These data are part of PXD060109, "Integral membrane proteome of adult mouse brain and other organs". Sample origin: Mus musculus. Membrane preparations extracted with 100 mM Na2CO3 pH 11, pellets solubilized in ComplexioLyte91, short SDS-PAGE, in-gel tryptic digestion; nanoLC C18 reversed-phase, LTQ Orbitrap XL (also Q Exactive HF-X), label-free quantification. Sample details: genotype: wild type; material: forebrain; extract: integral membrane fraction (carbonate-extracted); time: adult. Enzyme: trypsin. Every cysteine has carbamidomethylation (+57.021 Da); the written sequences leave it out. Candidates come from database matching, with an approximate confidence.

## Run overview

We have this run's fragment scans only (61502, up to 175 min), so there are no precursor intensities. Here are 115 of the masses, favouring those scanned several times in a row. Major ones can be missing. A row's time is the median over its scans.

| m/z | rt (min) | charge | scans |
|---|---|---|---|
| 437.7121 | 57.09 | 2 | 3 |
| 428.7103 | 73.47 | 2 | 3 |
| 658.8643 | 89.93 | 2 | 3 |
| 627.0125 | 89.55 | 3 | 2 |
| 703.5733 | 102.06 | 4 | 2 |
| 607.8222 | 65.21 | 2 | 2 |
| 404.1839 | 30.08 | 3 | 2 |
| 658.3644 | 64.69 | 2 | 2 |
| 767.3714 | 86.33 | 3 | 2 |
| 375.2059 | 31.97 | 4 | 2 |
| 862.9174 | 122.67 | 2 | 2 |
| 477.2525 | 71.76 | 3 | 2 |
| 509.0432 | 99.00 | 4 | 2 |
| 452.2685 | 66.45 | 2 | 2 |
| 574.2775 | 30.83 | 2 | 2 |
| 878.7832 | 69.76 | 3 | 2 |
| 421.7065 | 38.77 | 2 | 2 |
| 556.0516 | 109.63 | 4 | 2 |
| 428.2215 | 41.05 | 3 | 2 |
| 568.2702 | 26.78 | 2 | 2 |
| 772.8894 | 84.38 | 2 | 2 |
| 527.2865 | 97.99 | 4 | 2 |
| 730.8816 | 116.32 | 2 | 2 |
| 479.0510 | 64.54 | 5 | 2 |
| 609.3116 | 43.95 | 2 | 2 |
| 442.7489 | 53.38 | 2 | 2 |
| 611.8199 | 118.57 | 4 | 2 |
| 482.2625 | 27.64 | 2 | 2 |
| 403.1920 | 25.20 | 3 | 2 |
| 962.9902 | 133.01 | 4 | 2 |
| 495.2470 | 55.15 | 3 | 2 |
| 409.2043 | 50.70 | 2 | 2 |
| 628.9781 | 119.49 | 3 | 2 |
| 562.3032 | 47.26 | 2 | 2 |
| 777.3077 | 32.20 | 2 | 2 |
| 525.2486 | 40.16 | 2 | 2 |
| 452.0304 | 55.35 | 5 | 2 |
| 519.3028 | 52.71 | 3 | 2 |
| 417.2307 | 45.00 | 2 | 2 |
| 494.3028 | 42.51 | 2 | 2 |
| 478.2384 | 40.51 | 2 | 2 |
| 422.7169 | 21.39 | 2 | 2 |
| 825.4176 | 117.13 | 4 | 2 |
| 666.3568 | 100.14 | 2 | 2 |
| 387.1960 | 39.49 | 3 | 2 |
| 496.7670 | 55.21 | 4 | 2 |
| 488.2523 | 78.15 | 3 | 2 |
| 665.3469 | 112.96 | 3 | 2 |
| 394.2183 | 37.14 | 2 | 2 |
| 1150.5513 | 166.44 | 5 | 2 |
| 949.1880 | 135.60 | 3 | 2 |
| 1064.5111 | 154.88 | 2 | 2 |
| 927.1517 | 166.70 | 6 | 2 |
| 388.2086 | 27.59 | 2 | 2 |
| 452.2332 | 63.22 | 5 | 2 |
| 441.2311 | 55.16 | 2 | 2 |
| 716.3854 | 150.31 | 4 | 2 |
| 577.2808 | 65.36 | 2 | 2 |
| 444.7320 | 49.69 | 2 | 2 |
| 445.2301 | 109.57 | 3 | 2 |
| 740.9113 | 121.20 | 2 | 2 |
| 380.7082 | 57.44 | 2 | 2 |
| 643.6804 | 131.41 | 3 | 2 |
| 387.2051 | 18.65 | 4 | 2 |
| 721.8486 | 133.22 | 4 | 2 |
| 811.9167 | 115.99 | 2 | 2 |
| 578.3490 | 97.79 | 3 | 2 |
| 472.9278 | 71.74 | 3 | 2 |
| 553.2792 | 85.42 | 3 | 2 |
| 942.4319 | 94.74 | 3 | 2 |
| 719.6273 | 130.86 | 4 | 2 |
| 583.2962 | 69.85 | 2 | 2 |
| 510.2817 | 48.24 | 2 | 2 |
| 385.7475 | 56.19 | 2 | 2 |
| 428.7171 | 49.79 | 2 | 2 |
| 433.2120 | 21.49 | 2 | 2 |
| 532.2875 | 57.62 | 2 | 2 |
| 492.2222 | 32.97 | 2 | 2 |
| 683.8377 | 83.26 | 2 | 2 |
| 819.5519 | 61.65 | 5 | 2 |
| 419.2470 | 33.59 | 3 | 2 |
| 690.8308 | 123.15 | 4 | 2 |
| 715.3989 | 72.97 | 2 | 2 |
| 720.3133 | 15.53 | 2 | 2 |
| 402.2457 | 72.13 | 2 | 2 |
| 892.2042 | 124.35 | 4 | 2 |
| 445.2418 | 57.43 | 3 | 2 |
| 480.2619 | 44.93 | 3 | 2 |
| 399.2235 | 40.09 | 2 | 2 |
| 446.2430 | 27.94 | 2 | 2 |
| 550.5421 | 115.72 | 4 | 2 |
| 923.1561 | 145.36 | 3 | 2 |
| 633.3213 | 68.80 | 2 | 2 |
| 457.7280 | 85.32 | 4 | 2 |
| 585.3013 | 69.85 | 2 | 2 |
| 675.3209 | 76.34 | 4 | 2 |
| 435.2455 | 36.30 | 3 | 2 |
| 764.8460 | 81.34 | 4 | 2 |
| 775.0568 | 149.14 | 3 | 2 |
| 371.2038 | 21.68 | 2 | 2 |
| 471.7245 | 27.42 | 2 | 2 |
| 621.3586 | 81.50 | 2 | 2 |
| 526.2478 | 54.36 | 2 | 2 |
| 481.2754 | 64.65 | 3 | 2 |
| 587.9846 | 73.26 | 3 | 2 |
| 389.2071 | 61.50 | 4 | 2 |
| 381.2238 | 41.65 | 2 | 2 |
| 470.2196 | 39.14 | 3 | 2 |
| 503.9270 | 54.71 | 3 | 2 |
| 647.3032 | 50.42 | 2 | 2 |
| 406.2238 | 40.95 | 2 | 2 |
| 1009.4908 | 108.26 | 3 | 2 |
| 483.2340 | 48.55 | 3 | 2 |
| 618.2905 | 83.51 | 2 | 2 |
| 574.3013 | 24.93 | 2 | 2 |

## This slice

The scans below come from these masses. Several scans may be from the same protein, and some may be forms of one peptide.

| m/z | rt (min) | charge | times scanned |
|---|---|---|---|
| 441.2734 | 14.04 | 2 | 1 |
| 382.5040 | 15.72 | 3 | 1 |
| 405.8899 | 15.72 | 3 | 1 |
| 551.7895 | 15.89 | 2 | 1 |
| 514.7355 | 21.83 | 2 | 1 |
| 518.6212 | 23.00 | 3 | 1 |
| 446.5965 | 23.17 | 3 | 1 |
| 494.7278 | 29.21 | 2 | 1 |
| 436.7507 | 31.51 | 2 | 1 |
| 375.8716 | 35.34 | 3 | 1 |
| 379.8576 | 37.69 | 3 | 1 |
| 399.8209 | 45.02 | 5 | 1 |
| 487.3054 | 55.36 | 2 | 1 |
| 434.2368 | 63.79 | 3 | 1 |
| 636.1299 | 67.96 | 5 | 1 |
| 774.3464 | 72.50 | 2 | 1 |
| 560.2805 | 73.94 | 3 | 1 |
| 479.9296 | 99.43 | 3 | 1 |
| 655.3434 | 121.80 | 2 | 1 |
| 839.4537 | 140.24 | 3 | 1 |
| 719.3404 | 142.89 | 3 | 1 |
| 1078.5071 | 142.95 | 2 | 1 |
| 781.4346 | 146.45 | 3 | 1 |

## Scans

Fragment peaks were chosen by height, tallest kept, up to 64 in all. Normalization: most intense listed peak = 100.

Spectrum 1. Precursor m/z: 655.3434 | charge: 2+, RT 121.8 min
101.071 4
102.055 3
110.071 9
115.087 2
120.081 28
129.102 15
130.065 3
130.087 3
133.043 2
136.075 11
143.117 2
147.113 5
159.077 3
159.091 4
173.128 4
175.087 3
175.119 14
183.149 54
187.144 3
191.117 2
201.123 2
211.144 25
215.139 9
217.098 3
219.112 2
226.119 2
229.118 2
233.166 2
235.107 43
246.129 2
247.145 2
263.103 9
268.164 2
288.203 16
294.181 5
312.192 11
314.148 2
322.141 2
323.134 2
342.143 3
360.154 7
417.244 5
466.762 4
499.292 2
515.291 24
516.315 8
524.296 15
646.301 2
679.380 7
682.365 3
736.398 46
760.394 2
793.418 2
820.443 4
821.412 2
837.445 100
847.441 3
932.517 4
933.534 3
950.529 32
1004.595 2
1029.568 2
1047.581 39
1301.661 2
Sequences that fit:
* DFPLTGYVELR	confident, 99%
Source protein: NADH dehydrogenase [ubiquinone] iron-sulfur protein 3, mitochondrial (Ndufs3, Q9DCT2)
Assignments:
- imm. E, 102.06
- imm. F, 120.08
- imm. Y, 136.08
- int(TG), 159.08
- y1+, 175.12
- int(PL-CO), 183.15
- int(LT-CO), 187.14
- int(VE-CO), 201.12
- int(PL), 211.14
- int(LT), 215.14
- int(VE), 229.12
- a2+, 235.11
- b2+, 263.10
- y2+, 288.20
- int(PLT-H2O), 294.18
- int(PLT), 312.19
- int(TGY), 322.14
- b3-H2O+, 342.14
- b3+, 360.15
- y3+, 417.24
- y8-H2O++, 466.76
- y4-NH3+, 499.29
- y9-H2O++, 515.29
- y4+, 516.32
- y9++, 524.30
- y5+, 679.38
- y6+, 736.40
- y7+, 837.45
- y8-H2O+, 932.52
- y8+, 950.53
- y9-H2O+, 1029.57
- y9+, 1047.58

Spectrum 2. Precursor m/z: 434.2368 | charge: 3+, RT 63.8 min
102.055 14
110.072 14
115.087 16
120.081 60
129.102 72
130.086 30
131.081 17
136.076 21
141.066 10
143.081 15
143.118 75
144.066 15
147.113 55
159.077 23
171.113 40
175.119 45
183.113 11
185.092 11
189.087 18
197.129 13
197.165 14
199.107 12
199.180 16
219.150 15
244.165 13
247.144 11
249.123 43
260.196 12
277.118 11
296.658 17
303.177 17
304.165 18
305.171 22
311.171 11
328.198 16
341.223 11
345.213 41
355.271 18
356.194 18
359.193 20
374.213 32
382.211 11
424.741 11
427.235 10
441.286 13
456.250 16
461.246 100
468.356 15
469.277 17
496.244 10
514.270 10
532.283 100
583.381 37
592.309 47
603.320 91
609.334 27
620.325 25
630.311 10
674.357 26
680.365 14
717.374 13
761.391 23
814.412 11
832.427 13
Sequences that fit:
* LGAGGLASAAASAQR	confident, 99%
Source protein: Proline-rich transmembrane protein 1 (Prrt1, O35449)
Assignments:
- int(AA-CO), 115.09
- int(AS-CO), 131.08
- int(AS-H2O), 141.07
- int(AA), 143.08
- a2+, 143.12
- int(AS), 159.08
- b2+, 171.11
- y1+, 175.12
- y2+, 303.18
- a5+, 328.20
- b5+, 356.19
- y3+, 374.21
- y4+, 461.25
- b6+, 469.28
- y5-H2O+, 514.27
- y5+, 532.28
- y6+, 603.32
- b8-H2O+, 609.33
- y7+, 674.36
- y8+, 761.39
- y9-H2O+, 814.41
- y9+, 832.43

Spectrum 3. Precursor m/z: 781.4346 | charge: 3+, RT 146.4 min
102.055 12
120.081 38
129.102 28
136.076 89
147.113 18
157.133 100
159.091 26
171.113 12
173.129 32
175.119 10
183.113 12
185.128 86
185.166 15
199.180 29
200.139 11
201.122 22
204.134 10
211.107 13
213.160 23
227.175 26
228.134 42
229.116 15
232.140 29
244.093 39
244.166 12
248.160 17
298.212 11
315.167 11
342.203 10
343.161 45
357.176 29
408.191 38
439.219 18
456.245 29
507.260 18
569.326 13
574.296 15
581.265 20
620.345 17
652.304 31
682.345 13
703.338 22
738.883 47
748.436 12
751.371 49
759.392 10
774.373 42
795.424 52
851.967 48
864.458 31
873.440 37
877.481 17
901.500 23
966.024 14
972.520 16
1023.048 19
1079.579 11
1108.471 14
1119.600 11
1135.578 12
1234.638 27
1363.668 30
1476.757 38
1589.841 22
Sequences that fit:
* ALLNEVIILEDELEKLVCTK	confident, 99%
Source protein: Vezatin (Vezt, Q3ZK22)
Assignments:
- imm. E, 102.06
- y1-H2O+, 129.10
- y1+, 147.11
- a2+, 157.13
- b2+, 185.13
- int(VI-CO), 185.17
- int(LL-CO), 199.18
- int(LN-CO), 200.14
- int(EV-CO), 201.12
- int(EV-H2O), 211.11
- int(VI), 213.16
- int(LL), 227.18
- int(LN), 228.13
- int(EV), 229.12
- int(NE), 244.09
- y2+, 248.16
- b3+, 298.21
- int(EVI), 342.20
- int(NEV), 343.16
- int(LNE), 357.18
- y3+, 408.19
- int(LNEV), 456.25
- y4+, 507.26
- y5+, 620.35
- y11++, 682.35
- y12++, 738.88
- y6+, 748.44
- y13++, 795.42
- y14++, 851.97
- y7+, 877.48
- y15++, 901.50
- y16++, 966.02
- y17++, 1023.05
- y18++, 1079.58
- y9+, 1119.60
- y10+, 1234.64
- y11+, 1363.67
- y12+, 1476.76
- y13+, 1589.84

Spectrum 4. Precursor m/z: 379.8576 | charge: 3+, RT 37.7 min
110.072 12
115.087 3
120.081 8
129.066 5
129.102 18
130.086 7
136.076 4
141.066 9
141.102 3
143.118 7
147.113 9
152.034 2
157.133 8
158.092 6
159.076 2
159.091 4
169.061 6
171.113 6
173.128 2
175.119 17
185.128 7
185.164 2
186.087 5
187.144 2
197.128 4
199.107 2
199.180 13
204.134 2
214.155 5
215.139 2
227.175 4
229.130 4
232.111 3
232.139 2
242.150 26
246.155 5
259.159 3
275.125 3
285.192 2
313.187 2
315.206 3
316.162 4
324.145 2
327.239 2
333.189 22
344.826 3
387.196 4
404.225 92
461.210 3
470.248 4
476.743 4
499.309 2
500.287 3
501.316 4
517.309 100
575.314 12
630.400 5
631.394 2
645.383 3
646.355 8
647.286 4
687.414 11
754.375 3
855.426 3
Sequences that fit:
* ANPTFHHWK	confident, 99%
Source protein: Sprouty-related, EVH1 domain-containing protein 2 (Spred2, Q924S7)
Assignments:
- imm. H, 110.07
- imm. F, 120.08
- y1-H2O+, 129.10
- y1-NH3+, 130.09
- y1+, 147.11
- a2+, 158.09
- imm. W, 159.09
- b2-NH3+, 169.06
- b2+, 186.09
- y2-NH3+, 316.16
- y2+, 333.19
- y3+, 470.25
- y7++, 476.74
- y5+, 754.38
- y6+, 855.43

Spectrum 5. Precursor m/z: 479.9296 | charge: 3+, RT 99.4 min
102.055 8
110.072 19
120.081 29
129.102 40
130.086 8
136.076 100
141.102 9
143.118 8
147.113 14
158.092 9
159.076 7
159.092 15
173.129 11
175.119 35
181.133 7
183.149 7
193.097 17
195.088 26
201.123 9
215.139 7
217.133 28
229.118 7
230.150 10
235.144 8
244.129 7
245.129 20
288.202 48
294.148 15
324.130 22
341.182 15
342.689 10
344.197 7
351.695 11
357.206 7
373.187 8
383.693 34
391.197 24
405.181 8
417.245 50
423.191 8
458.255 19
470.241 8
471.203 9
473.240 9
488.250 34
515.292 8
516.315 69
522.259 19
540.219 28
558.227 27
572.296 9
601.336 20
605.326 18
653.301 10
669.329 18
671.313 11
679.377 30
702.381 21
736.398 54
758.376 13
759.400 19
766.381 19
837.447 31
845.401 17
Against scan 1, the neutral mass is about 128.09 Da heavier. Recurring here: that scan's y1+, y2+, y3+, y4+, y5+, y6+ and y7+. Moved by the same mass: scan 1's b2+ to 391.20 (b3+ here), b3+ to 488.25 (b4+ here).
Sequences that fit:
* KDFPLTGYVELR	confident, 99%
Source protein: NADH dehydrogenase [ubiquinone] iron-sulfur protein 3, mitochondrial (Ndufs3, Q9DCT2)
Assignments:
- imm. E, 102.06
- imm. F, 120.08
- imm. Y, 136.08
- y1-NH3+, 158.09
- int(TG), 159.08
- y1+, 175.12
- int(VE-CO), 201.12
- int(LT), 215.14
- int(FP-CO), 217.13
- int(VE), 229.12
- b2+, 244.13
- int(FP), 245.13
- y2+, 288.20
- b6-H2O++, 342.69
- b6++, 351.70
- b3-H2O+, 373.19
- b3+, 391.20
- y3+, 417.25
- b4-H2O+, 470.24
- int(DFPL), 473.24
- b4+, 488.25
- y9-H2O++, 515.29
- y4+, 516.32
- b5+, 601.34
- y5+, 679.38
- b6+, 702.38
- y6+, 736.40
- b7+, 759.40
- y7+, 837.45
Probably co-isolated: GHEFSIPFVEM(+15.99)K [z=3] - y1+ 147.11, b2+ 195.09, y2+ 294.15, b3+ 324.13, y3+ 423.19, y4+ 522.26, b5+ 558.23, y5+ 669.33, b6+ 671.31, y6+ 766.38

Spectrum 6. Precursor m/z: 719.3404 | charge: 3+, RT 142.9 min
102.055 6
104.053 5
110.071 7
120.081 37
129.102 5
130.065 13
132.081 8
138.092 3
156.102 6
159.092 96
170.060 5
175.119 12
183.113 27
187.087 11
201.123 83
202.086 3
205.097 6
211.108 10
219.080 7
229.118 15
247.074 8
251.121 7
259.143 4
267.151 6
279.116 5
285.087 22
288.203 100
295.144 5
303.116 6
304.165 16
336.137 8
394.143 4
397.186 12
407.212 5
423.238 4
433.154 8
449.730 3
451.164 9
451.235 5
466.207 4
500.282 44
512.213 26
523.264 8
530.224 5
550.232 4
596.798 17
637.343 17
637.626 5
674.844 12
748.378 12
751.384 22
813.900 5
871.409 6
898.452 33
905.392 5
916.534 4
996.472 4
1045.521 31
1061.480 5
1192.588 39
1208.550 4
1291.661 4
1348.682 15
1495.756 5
Sequences that fit:
* EVWDMFGVFFFNHPDLR	confident, 99%
Source protein: NADH dehydrogenase [ubiquinone] iron-sulfur protein 3, mitochondrial (Ndufs3, Q9DCT2)
Assignments:
- a1+, 102.06
- imm. M, 104.05
- imm. H, 110.07
- imm. F, 120.08
- imm. W, 159.09
- y1+, 175.12
- a2+, 201.12
- int(FG), 205.10
- b2-H2O+, 211.11
- int(DM-CO), 219.08
- b2+, 229.12
- int(DM), 247.07
- int(MF-CO), 251.12
- int(FF-CO), 267.15
- int(MF), 279.12
- y2+, 288.20
- int(FF), 295.14
- int(FGV), 304.17
- int(MFG), 336.14
- int(DMF), 394.14
- b3-H2O+, 397.19
- int(WDM), 433.15
- y7++, 449.73
- int(DMFG), 451.16
- int(FGVF), 451.24
- y4+, 500.28
- b4-H2O+, 512.21
- y8++, 523.26
- b4+, 530.22
- y9++, 596.80
- y5+, 637.34
- y11++, 674.84
- y12++, 748.38
- y6+, 751.38
- y13++, 813.90
- y14++, 871.41
- y7+, 898.45
- y8+, 1045.52
- y9+, 1192.59
- y10+, 1291.66
- y11+, 1348.68
- y12+, 1495.76

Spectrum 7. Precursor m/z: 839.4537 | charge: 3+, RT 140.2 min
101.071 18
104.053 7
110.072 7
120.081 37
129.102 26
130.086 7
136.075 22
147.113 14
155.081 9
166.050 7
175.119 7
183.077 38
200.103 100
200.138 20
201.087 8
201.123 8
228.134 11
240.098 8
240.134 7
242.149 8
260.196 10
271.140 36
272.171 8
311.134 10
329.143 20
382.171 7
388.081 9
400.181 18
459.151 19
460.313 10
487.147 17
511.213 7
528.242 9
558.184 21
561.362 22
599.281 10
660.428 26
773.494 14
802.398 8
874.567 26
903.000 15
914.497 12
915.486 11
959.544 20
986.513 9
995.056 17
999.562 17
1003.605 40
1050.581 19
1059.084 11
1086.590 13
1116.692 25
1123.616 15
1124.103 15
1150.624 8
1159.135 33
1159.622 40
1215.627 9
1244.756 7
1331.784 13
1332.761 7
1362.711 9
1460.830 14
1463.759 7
Sequences that fit:
* AQAEQALSEKESQIETLVTSLLK	confident, 99%
Source protein: Melanoma inhibitory activity protein 2 (Mia2, Q91ZV0)
Assignments:
- imm. Q, 101.07
- y1-H2O+, 129.10
- y1-NH3+, 130.09
- y1+, 147.11
- b2-NH3+, 183.08
- b2+, 200.10
- int(AE), 201.09
- int(LS), 201.12
- int(QI), 242.15
- y2+, 260.20
- b3+, 271.14
- int(QAE-H2O), 311.13
- int(QAE), 329.14
- b4-H2O+, 382.17
- b4+, 400.18
- y4+, 460.31
- b5-NH3+, 511.21
- b5+, 528.24
- y5+, 561.36
- b6+, 599.28
- y6+, 660.43
- y8+, 874.57
- y16++, 903.00
- y17++, 959.54
- y18++, 995.06
- y9+, 1003.61
- y19-NH3++, 1050.58
- y19++, 1059.08
- y10+, 1116.69
- y20++, 1123.62
- y21-NH3++, 1150.62
- y21++, 1159.14
- y11+, 1244.76
- y12+, 1331.78
- y13+, 1460.83

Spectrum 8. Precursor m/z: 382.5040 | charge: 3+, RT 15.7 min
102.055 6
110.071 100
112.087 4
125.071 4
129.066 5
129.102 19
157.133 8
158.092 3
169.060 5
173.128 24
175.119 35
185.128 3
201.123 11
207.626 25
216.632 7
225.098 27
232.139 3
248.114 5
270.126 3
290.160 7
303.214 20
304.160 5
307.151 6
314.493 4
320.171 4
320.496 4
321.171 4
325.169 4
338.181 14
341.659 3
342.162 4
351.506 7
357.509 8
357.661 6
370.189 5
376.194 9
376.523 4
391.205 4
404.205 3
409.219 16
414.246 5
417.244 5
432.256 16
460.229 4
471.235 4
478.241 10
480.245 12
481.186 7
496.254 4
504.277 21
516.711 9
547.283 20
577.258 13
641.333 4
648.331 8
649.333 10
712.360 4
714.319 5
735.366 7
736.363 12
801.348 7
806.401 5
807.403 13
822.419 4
Sequences that fit:
* LACSHSEEGR	confident, 99%
Source protein: Neuron-specific vesicular protein calcyon (Caly, Q9DCA7)
Assignments:
- imm. E, 102.06
- imm. H, 110.07
- imm. R-NH3, 112.09
- a2+, 157.13
- y1-NH3+, 158.09
- y1+, 175.12
- b2+, 185.13
- y2+, 232.14
- y6++, 357.66
- y9++, 516.71
- y5+, 577.26
- y6+, 714.32
- y7+, 801.35
Probably co-isolated: HSLASTDEKR [z=3] - b2+ 225.10, y2+ 303.21, b3+ 338.18, b4+ 409.22, y3+ 432.26, b5+ 496.25, y4+ 547.28, y5+ 648.33, y6+ 735.37, y7+ 806.40

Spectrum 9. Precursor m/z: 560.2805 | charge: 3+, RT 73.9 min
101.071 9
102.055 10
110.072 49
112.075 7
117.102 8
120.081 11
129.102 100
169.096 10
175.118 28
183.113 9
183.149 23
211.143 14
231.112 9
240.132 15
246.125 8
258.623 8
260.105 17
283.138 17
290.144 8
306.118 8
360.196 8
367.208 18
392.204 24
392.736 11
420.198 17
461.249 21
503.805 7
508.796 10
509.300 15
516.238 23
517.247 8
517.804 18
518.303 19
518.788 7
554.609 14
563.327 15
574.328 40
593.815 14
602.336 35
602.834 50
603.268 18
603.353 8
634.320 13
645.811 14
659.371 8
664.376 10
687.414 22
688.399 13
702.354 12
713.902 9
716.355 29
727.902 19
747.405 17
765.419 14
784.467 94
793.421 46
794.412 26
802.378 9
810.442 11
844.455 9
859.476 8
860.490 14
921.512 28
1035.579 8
Sequences that fit:
* QFLSETEKLSPEDR	confident, 99%
Source protein: Ubiquitin carboxyl-terminal hydrolase isozyme L1 (Uchl1, Q9R0P9)
Assignments:
- a1+, 101.07
- imm. E, 102.06
- imm. F, 120.08
- y1+, 175.12
- y4++, 258.62
- y2+, 290.14
- y4+, 516.24
- precursor-NH3+++, 554.61
- y5+, 603.27
- y11++, 645.81
- y12++, 702.35
- y6+, 716.36
- y7+, 844.46

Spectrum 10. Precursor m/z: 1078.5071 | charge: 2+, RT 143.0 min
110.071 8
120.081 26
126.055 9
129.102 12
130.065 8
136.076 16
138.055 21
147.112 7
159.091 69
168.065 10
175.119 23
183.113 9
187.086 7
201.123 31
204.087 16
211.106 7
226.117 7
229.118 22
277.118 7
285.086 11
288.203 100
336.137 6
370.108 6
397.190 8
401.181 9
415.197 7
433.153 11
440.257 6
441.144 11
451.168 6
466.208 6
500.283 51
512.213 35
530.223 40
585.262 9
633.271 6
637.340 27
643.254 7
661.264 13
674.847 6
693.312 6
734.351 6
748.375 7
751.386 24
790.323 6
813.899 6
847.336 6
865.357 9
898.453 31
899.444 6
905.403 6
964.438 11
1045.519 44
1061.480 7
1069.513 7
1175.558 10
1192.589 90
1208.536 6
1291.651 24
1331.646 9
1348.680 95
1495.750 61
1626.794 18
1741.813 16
The same neutral mass as scan 6, in a different charge state and at about the same time. Recurring here: that scan's y8+, y9+, y10+, y11+, y11++, y12+, y12++ and y13++.
Sequences that fit:
* EVWDMFGVFFFNHPDLR	confident, 99%
Source protein: NADH dehydrogenase [ubiquinone] iron-sulfur protein 3, mitochondrial (Ndufs3, Q9DCT2)
Assignments:
- imm. H, 110.07
- imm. F, 120.08
- imm. W, 159.09
- y1+, 175.12
- a2+, 201.12
- b2-H2O+, 211.11
- b2+, 229.12
- y2+, 288.20
- int(MFG), 336.14
- b3-H2O+, 397.19
- int(VWD), 401.18
- b3+, 415.20
- int(WDM), 433.15
- int(DMFG), 451.17
- y4+, 500.28
- b4-H2O+, 512.21
- b4+, 530.22
- a5+, 633.27
- y5+, 637.34
- b5-H2O+, 643.25
- b5+, 661.26
- y11++, 674.85
- y6-NH3+, 734.35
- y12++, 748.38
- y6+, 751.39
- b6-H2O+, 790.32
- y13++, 813.90
- b7-H2O+, 847.34
- b7+, 865.36
- y7+, 898.45
- y8+, 1045.52
- precursor-H2O++, 1069.51
- y9-NH3+, 1175.56
- y9+, 1192.59
- y10+, 1291.65
- y11-NH3+, 1331.65
- y11+, 1348.68
- y12+, 1495.75
- y13+, 1626.79
- y14+, 1741.81

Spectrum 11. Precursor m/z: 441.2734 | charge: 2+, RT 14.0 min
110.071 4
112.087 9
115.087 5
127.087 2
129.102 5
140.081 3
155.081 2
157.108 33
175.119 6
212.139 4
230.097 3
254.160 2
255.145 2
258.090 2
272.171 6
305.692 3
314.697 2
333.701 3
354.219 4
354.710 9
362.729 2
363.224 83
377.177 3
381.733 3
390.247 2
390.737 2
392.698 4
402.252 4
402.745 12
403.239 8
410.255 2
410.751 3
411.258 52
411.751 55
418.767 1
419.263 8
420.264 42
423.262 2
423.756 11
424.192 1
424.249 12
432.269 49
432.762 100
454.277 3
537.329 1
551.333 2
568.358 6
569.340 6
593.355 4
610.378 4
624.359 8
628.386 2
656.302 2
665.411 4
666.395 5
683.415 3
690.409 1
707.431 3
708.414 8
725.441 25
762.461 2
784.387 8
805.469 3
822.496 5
Sequences that fit:
* RPTVRPR	confident, 99%
Source protein: NADH dehydrogenase [ubiquinone] iron-sulfur protein 3, mitochondrial (Ndufs3, Q9DCT2)
Assignments:
- imm. R-NH3, 112.09
- y1-H2O+, 157.11
- y1+, 175.12
- b2+, 254.16
- y2-NH3+, 255.15
- y2+, 272.17
- b5++, 305.69
- y5++, 314.70
- b6++, 354.22
- y6-NH3++, 354.71
- y6++, 363.22
- precursor-H2O++, 432.27
- precursor-NH3++, 432.76
- b4+, 454.28
- int(PTVRP), 551.33
- b5-NH3+, 593.36
- b5+, 610.38
- y5+, 628.39
- b6-NH3+, 690.41
- b6+, 707.43
- y6-NH3+, 708.41
- y6+, 725.44

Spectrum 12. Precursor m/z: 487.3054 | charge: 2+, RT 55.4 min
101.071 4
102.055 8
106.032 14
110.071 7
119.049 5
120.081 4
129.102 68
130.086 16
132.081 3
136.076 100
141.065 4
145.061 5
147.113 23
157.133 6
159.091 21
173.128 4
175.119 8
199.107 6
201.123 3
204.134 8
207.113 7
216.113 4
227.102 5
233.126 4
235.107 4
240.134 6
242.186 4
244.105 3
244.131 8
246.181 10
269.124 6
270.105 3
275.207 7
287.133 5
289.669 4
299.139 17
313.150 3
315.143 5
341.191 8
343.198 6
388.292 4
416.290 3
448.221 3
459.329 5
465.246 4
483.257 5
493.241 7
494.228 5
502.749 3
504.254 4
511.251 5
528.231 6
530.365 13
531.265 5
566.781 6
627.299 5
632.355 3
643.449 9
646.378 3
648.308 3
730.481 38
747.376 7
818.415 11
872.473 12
Sequences that fit:
* SGVSLAALKK	confident, 99%
Source protein: Histone H1.4 (H1-4, P43274) (or a close relative)
Assignments:
- y1-H2O+, 129.10
- y1-NH3+, 130.09
- b2+, 145.06
- y1+, 147.11
- b3+, 244.13
- y2+, 275.21
- b4-H2O+, 313.15
- int(SLAA), 343.20
- y3+, 388.29
- y4+, 459.33
- y5+, 530.37
- y6+, 643.45
- y7+, 730.48
Probably co-isolated: YYAGWADKYHGK [z=3] - y2+ 204.13, y3+ 341.19, y4+ 504.25, y5+ 632.36, y6+ 747.38, y7+ 818.42

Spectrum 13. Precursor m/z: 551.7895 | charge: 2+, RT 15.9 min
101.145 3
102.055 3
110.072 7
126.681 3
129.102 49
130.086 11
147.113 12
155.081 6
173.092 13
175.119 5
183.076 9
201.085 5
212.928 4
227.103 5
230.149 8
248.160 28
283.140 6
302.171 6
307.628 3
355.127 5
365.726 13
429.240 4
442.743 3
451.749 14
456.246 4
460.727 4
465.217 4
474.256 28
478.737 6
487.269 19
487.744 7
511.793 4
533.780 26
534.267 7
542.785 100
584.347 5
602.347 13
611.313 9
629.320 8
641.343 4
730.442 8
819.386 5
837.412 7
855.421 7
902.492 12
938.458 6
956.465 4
Sequences that fit:
* EAGDKKPETK	confident, 99%
Source protein: NADH dehydrogenase [ubiquinone] iron-sulfur protein 3, mitochondrial (Ndufs3, Q9DCT2)
Assignments:
- a1+, 102.06
- y1-H2O+, 129.10
- y1-NH3+, 130.09
- y1+, 147.11
- a2+, 173.09
- b2-H2O+, 183.08
- b2+, 201.09
- int(PE), 227.10
- y2-H2O+, 230.15
- y2+, 248.16
- b4-H2O+, 355.13
- y6++, 365.73
- y8-H2O++, 442.74
- y8++, 451.75
- y4-H2O+, 456.25
- y4+, 474.26
- b9++, 478.74
- y9++, 487.27
- precursor-H2O++, 542.79
- y5+, 602.35
- b6-H2O+, 611.31
- b6+, 629.32
- y6+, 730.44
- b8-H2O+, 837.41
- b8+, 855.42
- y8+, 902.49
- b9-H2O+, 938.46
- b9+, 956.47

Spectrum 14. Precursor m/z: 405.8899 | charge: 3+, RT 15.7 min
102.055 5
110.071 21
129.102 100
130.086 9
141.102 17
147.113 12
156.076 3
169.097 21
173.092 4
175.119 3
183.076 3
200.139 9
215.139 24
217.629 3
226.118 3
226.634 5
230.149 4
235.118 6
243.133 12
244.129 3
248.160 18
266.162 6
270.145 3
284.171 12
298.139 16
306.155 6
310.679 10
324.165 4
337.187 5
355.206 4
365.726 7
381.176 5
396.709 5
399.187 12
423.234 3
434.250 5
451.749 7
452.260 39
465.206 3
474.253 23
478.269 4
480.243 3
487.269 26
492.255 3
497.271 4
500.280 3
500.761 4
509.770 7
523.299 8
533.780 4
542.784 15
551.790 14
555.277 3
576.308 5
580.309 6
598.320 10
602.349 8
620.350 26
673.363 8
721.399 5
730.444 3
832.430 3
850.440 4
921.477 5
Relative to scan 13, this peptide measures about 113.08 Da heavier. Shared peaks include scan 13's y1+, y2+, y4+, y5+, y6+, y6++, y8++ and y9++.
Sequences that fit:
* LEAGDKKPETK	confident, 99%
Source protein: NADH dehydrogenase [ubiquinone] iron-sulfur protein 3, mitochondrial (Ndufs3, Q9DCT2)
Assignments:
- imm. E, 102.06
- y1-H2O+, 129.10
- y1-NH3+, 130.09
- y1+, 147.11
- a2+, 215.14
- y2-H2O+, 230.15
- b2+, 243.13
- y2+, 248.16
- y6++, 365.73
- y8++, 451.75
- y4+, 474.25
- y9++, 487.27
- y10-H2O++, 542.78
- y10++, 551.79
- y5+, 602.35
- y6+, 730.44

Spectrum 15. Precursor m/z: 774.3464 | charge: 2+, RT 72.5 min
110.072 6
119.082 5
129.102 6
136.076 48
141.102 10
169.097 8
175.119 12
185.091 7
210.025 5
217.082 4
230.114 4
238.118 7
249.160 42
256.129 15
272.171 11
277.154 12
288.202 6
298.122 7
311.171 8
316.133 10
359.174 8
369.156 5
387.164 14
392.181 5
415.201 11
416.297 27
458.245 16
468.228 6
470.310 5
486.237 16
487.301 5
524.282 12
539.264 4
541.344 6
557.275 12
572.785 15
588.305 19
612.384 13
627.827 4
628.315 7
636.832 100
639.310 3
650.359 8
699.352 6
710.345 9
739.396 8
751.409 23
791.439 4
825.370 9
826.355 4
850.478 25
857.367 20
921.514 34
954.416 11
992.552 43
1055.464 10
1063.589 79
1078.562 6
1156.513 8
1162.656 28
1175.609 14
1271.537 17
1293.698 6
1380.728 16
Sequences that fit:
* YLDTTEDADSYVR	confident, 99%
Source protein: Sprouty-related, EVH1 domain-containing protein 2 (Spred2, Q924S7)
Assignments:
- imm. Y, 136.08
- y1+, 175.12
- a2+, 249.16
- b2+, 277.15
- b3+, 392.18
- y4+, 524.28
- y5+, 639.31
- y6+, 710.35
- y7+, 825.37
- y8+, 954.42
- y9+, 1055.46
- y10+, 1156.51
- y11+, 1271.54
Probably co-isolated: APSMVAAAVTYSKPR [z=2] - b2+ 169.10, b3+ 256.13, y2+ 272.17, b5+ 486.24, y4+ 487.30, b6+ 557.28, b7+ 628.32, y5+ 650.36, b8+ 699.35, y6+ 751.41, y7+ 850.48, y8+ 921.51, y9+ 992.55, y10+ 1063.59, y11+ 1162.66, y12+ 1293.70, y13+ 1380.73

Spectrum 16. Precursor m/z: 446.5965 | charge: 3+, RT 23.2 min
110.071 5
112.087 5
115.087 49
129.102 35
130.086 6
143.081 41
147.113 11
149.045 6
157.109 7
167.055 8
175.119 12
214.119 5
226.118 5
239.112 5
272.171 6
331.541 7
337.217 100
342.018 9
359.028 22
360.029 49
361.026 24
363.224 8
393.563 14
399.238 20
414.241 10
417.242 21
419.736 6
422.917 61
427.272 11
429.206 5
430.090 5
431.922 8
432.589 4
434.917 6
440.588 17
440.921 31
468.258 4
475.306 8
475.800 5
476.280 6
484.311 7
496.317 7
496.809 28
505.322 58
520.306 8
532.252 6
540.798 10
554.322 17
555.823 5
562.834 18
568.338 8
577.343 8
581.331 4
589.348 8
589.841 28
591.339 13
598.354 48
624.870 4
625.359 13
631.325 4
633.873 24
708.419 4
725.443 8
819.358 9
Compared with scan 11, the neutral mass is about 456.24 Da heavier. Shared peaks include that scan's y1+, y2+, y6+ and y6++.
Sequences that fit:
* AAADKRPTVRPR	confident, 99%
Source protein: NADH dehydrogenase [ubiquinone] iron-sulfur protein 3, mitochondrial (Ndufs3, Q9DCT2)
Assignments:
- imm. R-NH3, 112.09
- a2+, 115.09
- b2+, 143.08
- y1-H2O+, 157.11
- y1+, 175.12
- b3+, 214.12
- y2+, 272.17
- y6++, 363.22
- y10+++, 399.24
- y11+++, 422.92
- precursor-H2O+++, 440.59
- precursor-NH3+++, 440.92
- y8-H2O++, 496.32
- y8-NH3++, 496.81
- y8++, 505.32
- y9-NH3++, 554.32
- y9++, 562.83
- y10-H2O++, 589.35
- y10-NH3++, 589.84
- y10++, 598.35
- y11-H2O++, 624.87
- y11-NH3++, 625.36
- y11++, 633.87
- y6-NH3+, 708.42
- y6+, 725.44

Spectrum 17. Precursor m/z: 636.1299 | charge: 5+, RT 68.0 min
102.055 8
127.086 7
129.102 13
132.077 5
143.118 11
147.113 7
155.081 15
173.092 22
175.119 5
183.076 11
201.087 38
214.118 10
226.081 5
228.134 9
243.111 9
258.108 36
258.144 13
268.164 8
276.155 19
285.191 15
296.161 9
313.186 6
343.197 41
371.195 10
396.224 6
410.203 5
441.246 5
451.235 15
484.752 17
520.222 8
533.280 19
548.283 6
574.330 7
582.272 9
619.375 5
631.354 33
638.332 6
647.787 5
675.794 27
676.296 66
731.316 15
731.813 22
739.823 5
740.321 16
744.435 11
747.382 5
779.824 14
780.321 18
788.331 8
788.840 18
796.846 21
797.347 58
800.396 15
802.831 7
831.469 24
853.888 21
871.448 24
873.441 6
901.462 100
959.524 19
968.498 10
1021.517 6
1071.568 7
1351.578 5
Sequences that fit:
* GPSSSATLPRPPHHAPPGPAAGAPPPGCATLPR	tentative, 60%
Source protein: Proline-rich transmembrane protein 1 (Prrt1, O35449), if the peptide is right
Assignments:
- a2+, 127.09
- b2+, 155.08
- y1+, 175.12
- a3+, 214.12
- y9++, 484.75
- y10++, 533.28
- b20+++, 638.33
- b15++, 747.38
- y8+, 871.45
- y9+, 968.50

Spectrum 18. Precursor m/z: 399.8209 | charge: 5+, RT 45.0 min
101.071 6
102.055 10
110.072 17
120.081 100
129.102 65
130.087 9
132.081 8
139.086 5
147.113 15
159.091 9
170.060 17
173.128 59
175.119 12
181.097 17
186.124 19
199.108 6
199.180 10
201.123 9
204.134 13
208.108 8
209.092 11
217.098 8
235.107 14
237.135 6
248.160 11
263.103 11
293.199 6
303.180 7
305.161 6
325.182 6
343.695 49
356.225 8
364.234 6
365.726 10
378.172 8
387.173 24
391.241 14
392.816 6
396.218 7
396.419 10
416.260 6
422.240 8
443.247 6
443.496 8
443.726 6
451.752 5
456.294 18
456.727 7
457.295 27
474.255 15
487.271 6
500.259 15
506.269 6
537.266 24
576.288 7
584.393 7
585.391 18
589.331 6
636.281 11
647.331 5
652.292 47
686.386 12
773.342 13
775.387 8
Relative to scan 14, this peptide measures about 779.42 Da heavier. The peaks in common include scan 14's y1+, y2+, y4+, y6++, y8++ and y9++.
Sequences that fit:
* QPPESLKLEAGDKKPETK	fairly confident, 90%
Source protein: NADH dehydrogenase [ubiquinone] iron-sulfur protein 3, mitochondrial (Ndufs3, Q9DCT2)
Assignments:
- a1+, 101.07
- imm. E, 102.06
- y1-H2O+, 129.10
- y1-NH3+, 130.09
- y1+, 147.11
- b2-H2O+, 208.11
- b2-NH3+, 209.09
- y2+, 248.16
- b3-H2O+, 305.16
- y9+++, 325.18
- y6++, 365.73
- precursor-H2O^5, 396.22
- precursor-NH3^5, 396.42
- y8++, 451.75
- y4+, 474.26
- y9++, 487.27
Probably co-isolated: WVHQACLQR [z=3] - y1+ 175.12, y2+ 303.18, y3+ 416.26, y4+ 576.29, y5+ 647.33, y6+ 775.39

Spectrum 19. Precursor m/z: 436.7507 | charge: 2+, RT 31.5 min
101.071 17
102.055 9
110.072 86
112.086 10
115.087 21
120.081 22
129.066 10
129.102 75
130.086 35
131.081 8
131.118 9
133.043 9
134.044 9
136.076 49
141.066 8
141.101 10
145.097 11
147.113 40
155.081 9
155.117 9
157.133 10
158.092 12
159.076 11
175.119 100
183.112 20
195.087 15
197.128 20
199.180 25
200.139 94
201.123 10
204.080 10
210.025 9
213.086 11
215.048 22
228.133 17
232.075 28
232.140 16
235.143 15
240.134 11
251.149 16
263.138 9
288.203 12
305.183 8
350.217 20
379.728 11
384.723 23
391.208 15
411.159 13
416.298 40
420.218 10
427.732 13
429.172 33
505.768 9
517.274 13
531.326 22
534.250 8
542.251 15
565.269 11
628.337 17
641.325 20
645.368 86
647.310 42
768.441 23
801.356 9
Sequences that fit:
* NLNDLRK	confident, 98%
Source protein: Melanoma inhibitory activity protein 2 (Mia2, Q91ZV0)
Assignments:
- imm. R-NH3, 112.09
- y1-H2O+, 129.10
- y1-NH3+, 130.09
- y1+, 147.11
- a2+, 200.14
- b2+, 228.13
- y6++, 379.73
- y3+, 416.30
- y4+, 531.33
- y5-NH3+, 628.34
- y5+, 645.37

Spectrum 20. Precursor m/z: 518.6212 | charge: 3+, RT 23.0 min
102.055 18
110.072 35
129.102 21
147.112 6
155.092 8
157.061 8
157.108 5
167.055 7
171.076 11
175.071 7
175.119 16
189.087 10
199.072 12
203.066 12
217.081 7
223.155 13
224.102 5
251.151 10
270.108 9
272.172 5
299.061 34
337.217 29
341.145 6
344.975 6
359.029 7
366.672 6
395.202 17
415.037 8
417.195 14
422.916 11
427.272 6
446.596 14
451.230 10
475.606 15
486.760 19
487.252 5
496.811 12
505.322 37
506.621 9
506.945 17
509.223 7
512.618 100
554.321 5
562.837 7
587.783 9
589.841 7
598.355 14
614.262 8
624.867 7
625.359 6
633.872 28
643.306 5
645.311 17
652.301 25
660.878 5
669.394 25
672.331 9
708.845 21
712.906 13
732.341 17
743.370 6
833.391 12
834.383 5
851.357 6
Compared with scan 16, this peptide measures about 216.07 Da heavier. Shared peaks include that scan's y1+, y2+, y8++, y9++, y10++, y11++ and y11+++.
Sequences that fit:
* ESAAADKRPTVRPR	confident, 99%
Source protein: NADH dehydrogenase [ubiquinone] iron-sulfur protein 3, mitochondrial (Ndufs3, Q9DCT2)
Assignments:
- a1+, 102.06
- y1-H2O+, 157.11
- y1+, 175.12
- a2+, 189.09
- b2-H2O+, 199.07
- b2+, 217.08
- b3-H2O+, 270.11
- y2+, 272.17
- b4-H2O+, 341.15
- y11+++, 422.92
- y12+++, 446.60
- y13+++, 475.61
- y8-NH3++, 496.81
- y8++, 505.32
- precursor-H2O+++, 512.62
- y9-NH3++, 554.32
- y9++, 562.84
- y10-NH3++, 589.84
- y10++, 598.36
- y11-H2O++, 624.87
- y11-NH3++, 625.36
- y11++, 633.87
- y12-NH3++, 660.88
- y12++, 669.39
- y13++, 712.91

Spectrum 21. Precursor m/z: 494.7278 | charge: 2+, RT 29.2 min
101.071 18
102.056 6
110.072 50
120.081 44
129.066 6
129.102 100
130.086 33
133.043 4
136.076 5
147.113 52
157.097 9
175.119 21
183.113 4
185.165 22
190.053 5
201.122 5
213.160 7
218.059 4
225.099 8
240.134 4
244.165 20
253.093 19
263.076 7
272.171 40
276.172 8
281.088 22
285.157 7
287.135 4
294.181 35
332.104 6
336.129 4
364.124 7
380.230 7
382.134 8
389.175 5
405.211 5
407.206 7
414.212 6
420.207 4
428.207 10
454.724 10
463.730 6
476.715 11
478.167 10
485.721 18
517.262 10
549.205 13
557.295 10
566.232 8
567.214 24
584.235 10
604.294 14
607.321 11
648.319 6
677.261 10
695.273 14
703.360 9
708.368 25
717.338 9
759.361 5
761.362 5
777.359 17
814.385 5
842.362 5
Sequences that fit:
* (+27.99)-DHTNAQFK	fairly confident, 90%
Source protein: NADH dehydrogenase [ubiquinone] iron-sulfur protein 3, mitochondrial (Ndufs3, Q9DCT2)
Assignments:
- imm. Q, 101.07
- imm. H, 110.07
- imm. F, 120.08
- y1-H2O+, 129.10
- y1-NH3+, 130.09
- y1+, 147.11
- a2+, 253.09
- b2-H2O+, 263.08
- y2-H2O+, 276.17
- b2+, 281.09
- int(TNA), 287.14
- y2+, 294.18
- b3-H2O+, 364.12
- b3+, 382.13
- y3-NH3+, 405.21
- y7-H2O++, 414.21
- b4-H2O+, 478.17
- precursor-H2O++, 485.72
- b5-H2O+, 549.21
- b5+, 567.21
- y5+, 607.32
- b6-H2O+, 677.26
- b6+, 695.27
- y6+, 708.37

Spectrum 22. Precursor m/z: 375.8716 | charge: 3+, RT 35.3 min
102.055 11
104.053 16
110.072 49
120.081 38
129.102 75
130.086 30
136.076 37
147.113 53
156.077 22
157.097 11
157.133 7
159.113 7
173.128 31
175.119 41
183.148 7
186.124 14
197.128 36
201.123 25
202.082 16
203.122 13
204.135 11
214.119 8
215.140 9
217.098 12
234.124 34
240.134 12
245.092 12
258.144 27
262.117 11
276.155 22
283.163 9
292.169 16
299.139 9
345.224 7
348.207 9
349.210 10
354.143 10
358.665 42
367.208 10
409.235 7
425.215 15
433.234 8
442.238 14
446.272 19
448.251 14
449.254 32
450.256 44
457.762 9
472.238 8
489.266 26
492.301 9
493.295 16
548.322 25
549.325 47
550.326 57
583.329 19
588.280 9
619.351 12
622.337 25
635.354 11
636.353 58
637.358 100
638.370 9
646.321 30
Sequences that fit:
* ELSNVHTAVR	fairly confident, 90%
Source protein: Vezatin (Vezt, Q3ZK22)
Assignments:
- a1+, 102.06
- imm. H, 110.07
- y1+, 175.12
- a2+, 215.14
- y5-H2O++, 283.16
- y5++, 292.17
- y3+, 345.22
- y8-H2O++, 433.23
- y8++, 442.24
- y4+, 446.27
- y5+, 583.33

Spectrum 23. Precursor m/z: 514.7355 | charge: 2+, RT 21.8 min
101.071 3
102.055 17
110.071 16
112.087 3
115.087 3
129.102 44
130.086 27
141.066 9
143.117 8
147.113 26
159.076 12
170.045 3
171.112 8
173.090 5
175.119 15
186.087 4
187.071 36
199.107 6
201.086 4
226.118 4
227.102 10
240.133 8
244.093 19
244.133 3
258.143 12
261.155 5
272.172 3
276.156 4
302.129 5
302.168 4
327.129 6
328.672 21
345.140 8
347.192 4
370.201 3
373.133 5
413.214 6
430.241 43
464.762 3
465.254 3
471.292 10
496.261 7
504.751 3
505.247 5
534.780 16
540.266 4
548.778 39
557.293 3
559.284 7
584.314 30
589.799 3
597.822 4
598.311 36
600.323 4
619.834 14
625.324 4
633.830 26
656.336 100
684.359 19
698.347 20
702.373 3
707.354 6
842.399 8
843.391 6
Sequences that fit:
* ADGEPEPASR	confident, 99%
Source protein: Neurotensin receptor type 2 (Ntsr2, P70310)
Assignments:
- imm. E, 102.06
- imm. R-NH3, 112.09
- a2+, 159.08
- y1+, 175.12
- b2+, 187.07
- b3+, 244.09
- y6++, 328.67
- a4+, 345.14
- b4+, 373.13
- y4-NH3+, 413.21
- y4+, 430.24
- y5+, 559.28
- y6+, 656.34
- y8+, 842.40

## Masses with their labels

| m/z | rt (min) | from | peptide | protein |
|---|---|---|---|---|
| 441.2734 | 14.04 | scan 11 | RPTVRPR | Ndufs3 |
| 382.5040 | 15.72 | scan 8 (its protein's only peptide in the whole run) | LACSHSEEGR | Caly (rests on one peptide) |
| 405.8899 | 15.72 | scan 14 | LEAGDKKPETK | Ndufs3 |
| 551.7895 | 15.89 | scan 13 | EAGDKKPETK | Ndufs3 |
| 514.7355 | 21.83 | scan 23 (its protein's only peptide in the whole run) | ADGEPEPASR | Ntsr2 (rests on one peptide) |
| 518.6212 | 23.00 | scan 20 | ESAAADKRPTVRPR | Ndufs3 |
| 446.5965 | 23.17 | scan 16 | AAADKRPTVRPR | Ndufs3 |
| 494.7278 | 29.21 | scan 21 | (+27.99)-DHTNAQFK | Ndufs3 |
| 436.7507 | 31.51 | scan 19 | NLNDLRK | Mia2 |
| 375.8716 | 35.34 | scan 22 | ELSNVHTAVR | Vezt |
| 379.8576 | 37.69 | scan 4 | ANPTFHHWK | Spred2 |
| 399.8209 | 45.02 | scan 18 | QPPESLKLEAGDKKPETK | Ndufs3 |
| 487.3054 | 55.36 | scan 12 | SGVSLAALKK | H1-4 (or a close relative) |
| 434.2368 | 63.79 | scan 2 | LGAGGLASAAASAQR | Prrt1 |
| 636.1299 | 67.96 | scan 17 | GPSSSATLPRPPHHAPPGPAAGAPPPGCATLPR (uncertain) | Prrt1, if the peptide is right |
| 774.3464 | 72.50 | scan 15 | YLDTTEDADSYVR | Spred2 |
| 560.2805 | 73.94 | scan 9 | QFLSETEKLSPEDR | Uchl1 |
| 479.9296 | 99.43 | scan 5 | KDFPLTGYVELR | Ndufs3 |
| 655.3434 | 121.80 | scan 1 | DFPLTGYVELR | Ndufs3 |
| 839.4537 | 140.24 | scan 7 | AQAEQALSEKESQIETLVTSLLK | Mia2 |
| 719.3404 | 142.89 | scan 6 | EVWDMFGVFFFNHPDLR | Ndufs3 |
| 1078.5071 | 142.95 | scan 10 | EVWDMFGVFFFNHPDLR | Ndufs3 |
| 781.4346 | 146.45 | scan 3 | ALLNEVIILEDELEKLVCTK | Vezt |

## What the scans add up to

- Scans 1, 5, 6, 10, 11, 13, 14, 16, 18, 20 and 21: 10 peptides of NADH dehydrogenase [ubiquinone] iron-sulfur protein 3, mitochondrial (Ndufs3, Q9DCT2). These scans cover residues 36-49, 101-108, 168-184, 199-210 and 246-263 of its 263 residues.
- Scans 3 and 22: 2 peptides of Vezatin (Vezt, Q3ZK22). These scans cover residues 422-431 and 439-458 of its 780 residues.
- Scans 4 and 15: 2 peptides of Sprouty-related, EVH1 domain-containing protein 2 (Spred2, Q924S7). These scans cover residues 84-92 and 236-248 of its 410 residues.
- Scans 7 and 19: 2 peptides of Melanoma inhibitory activity protein 2 (Mia2, Q91ZV0). These scans cover residues 848-870 and 1068-1074 of its 1396 residues.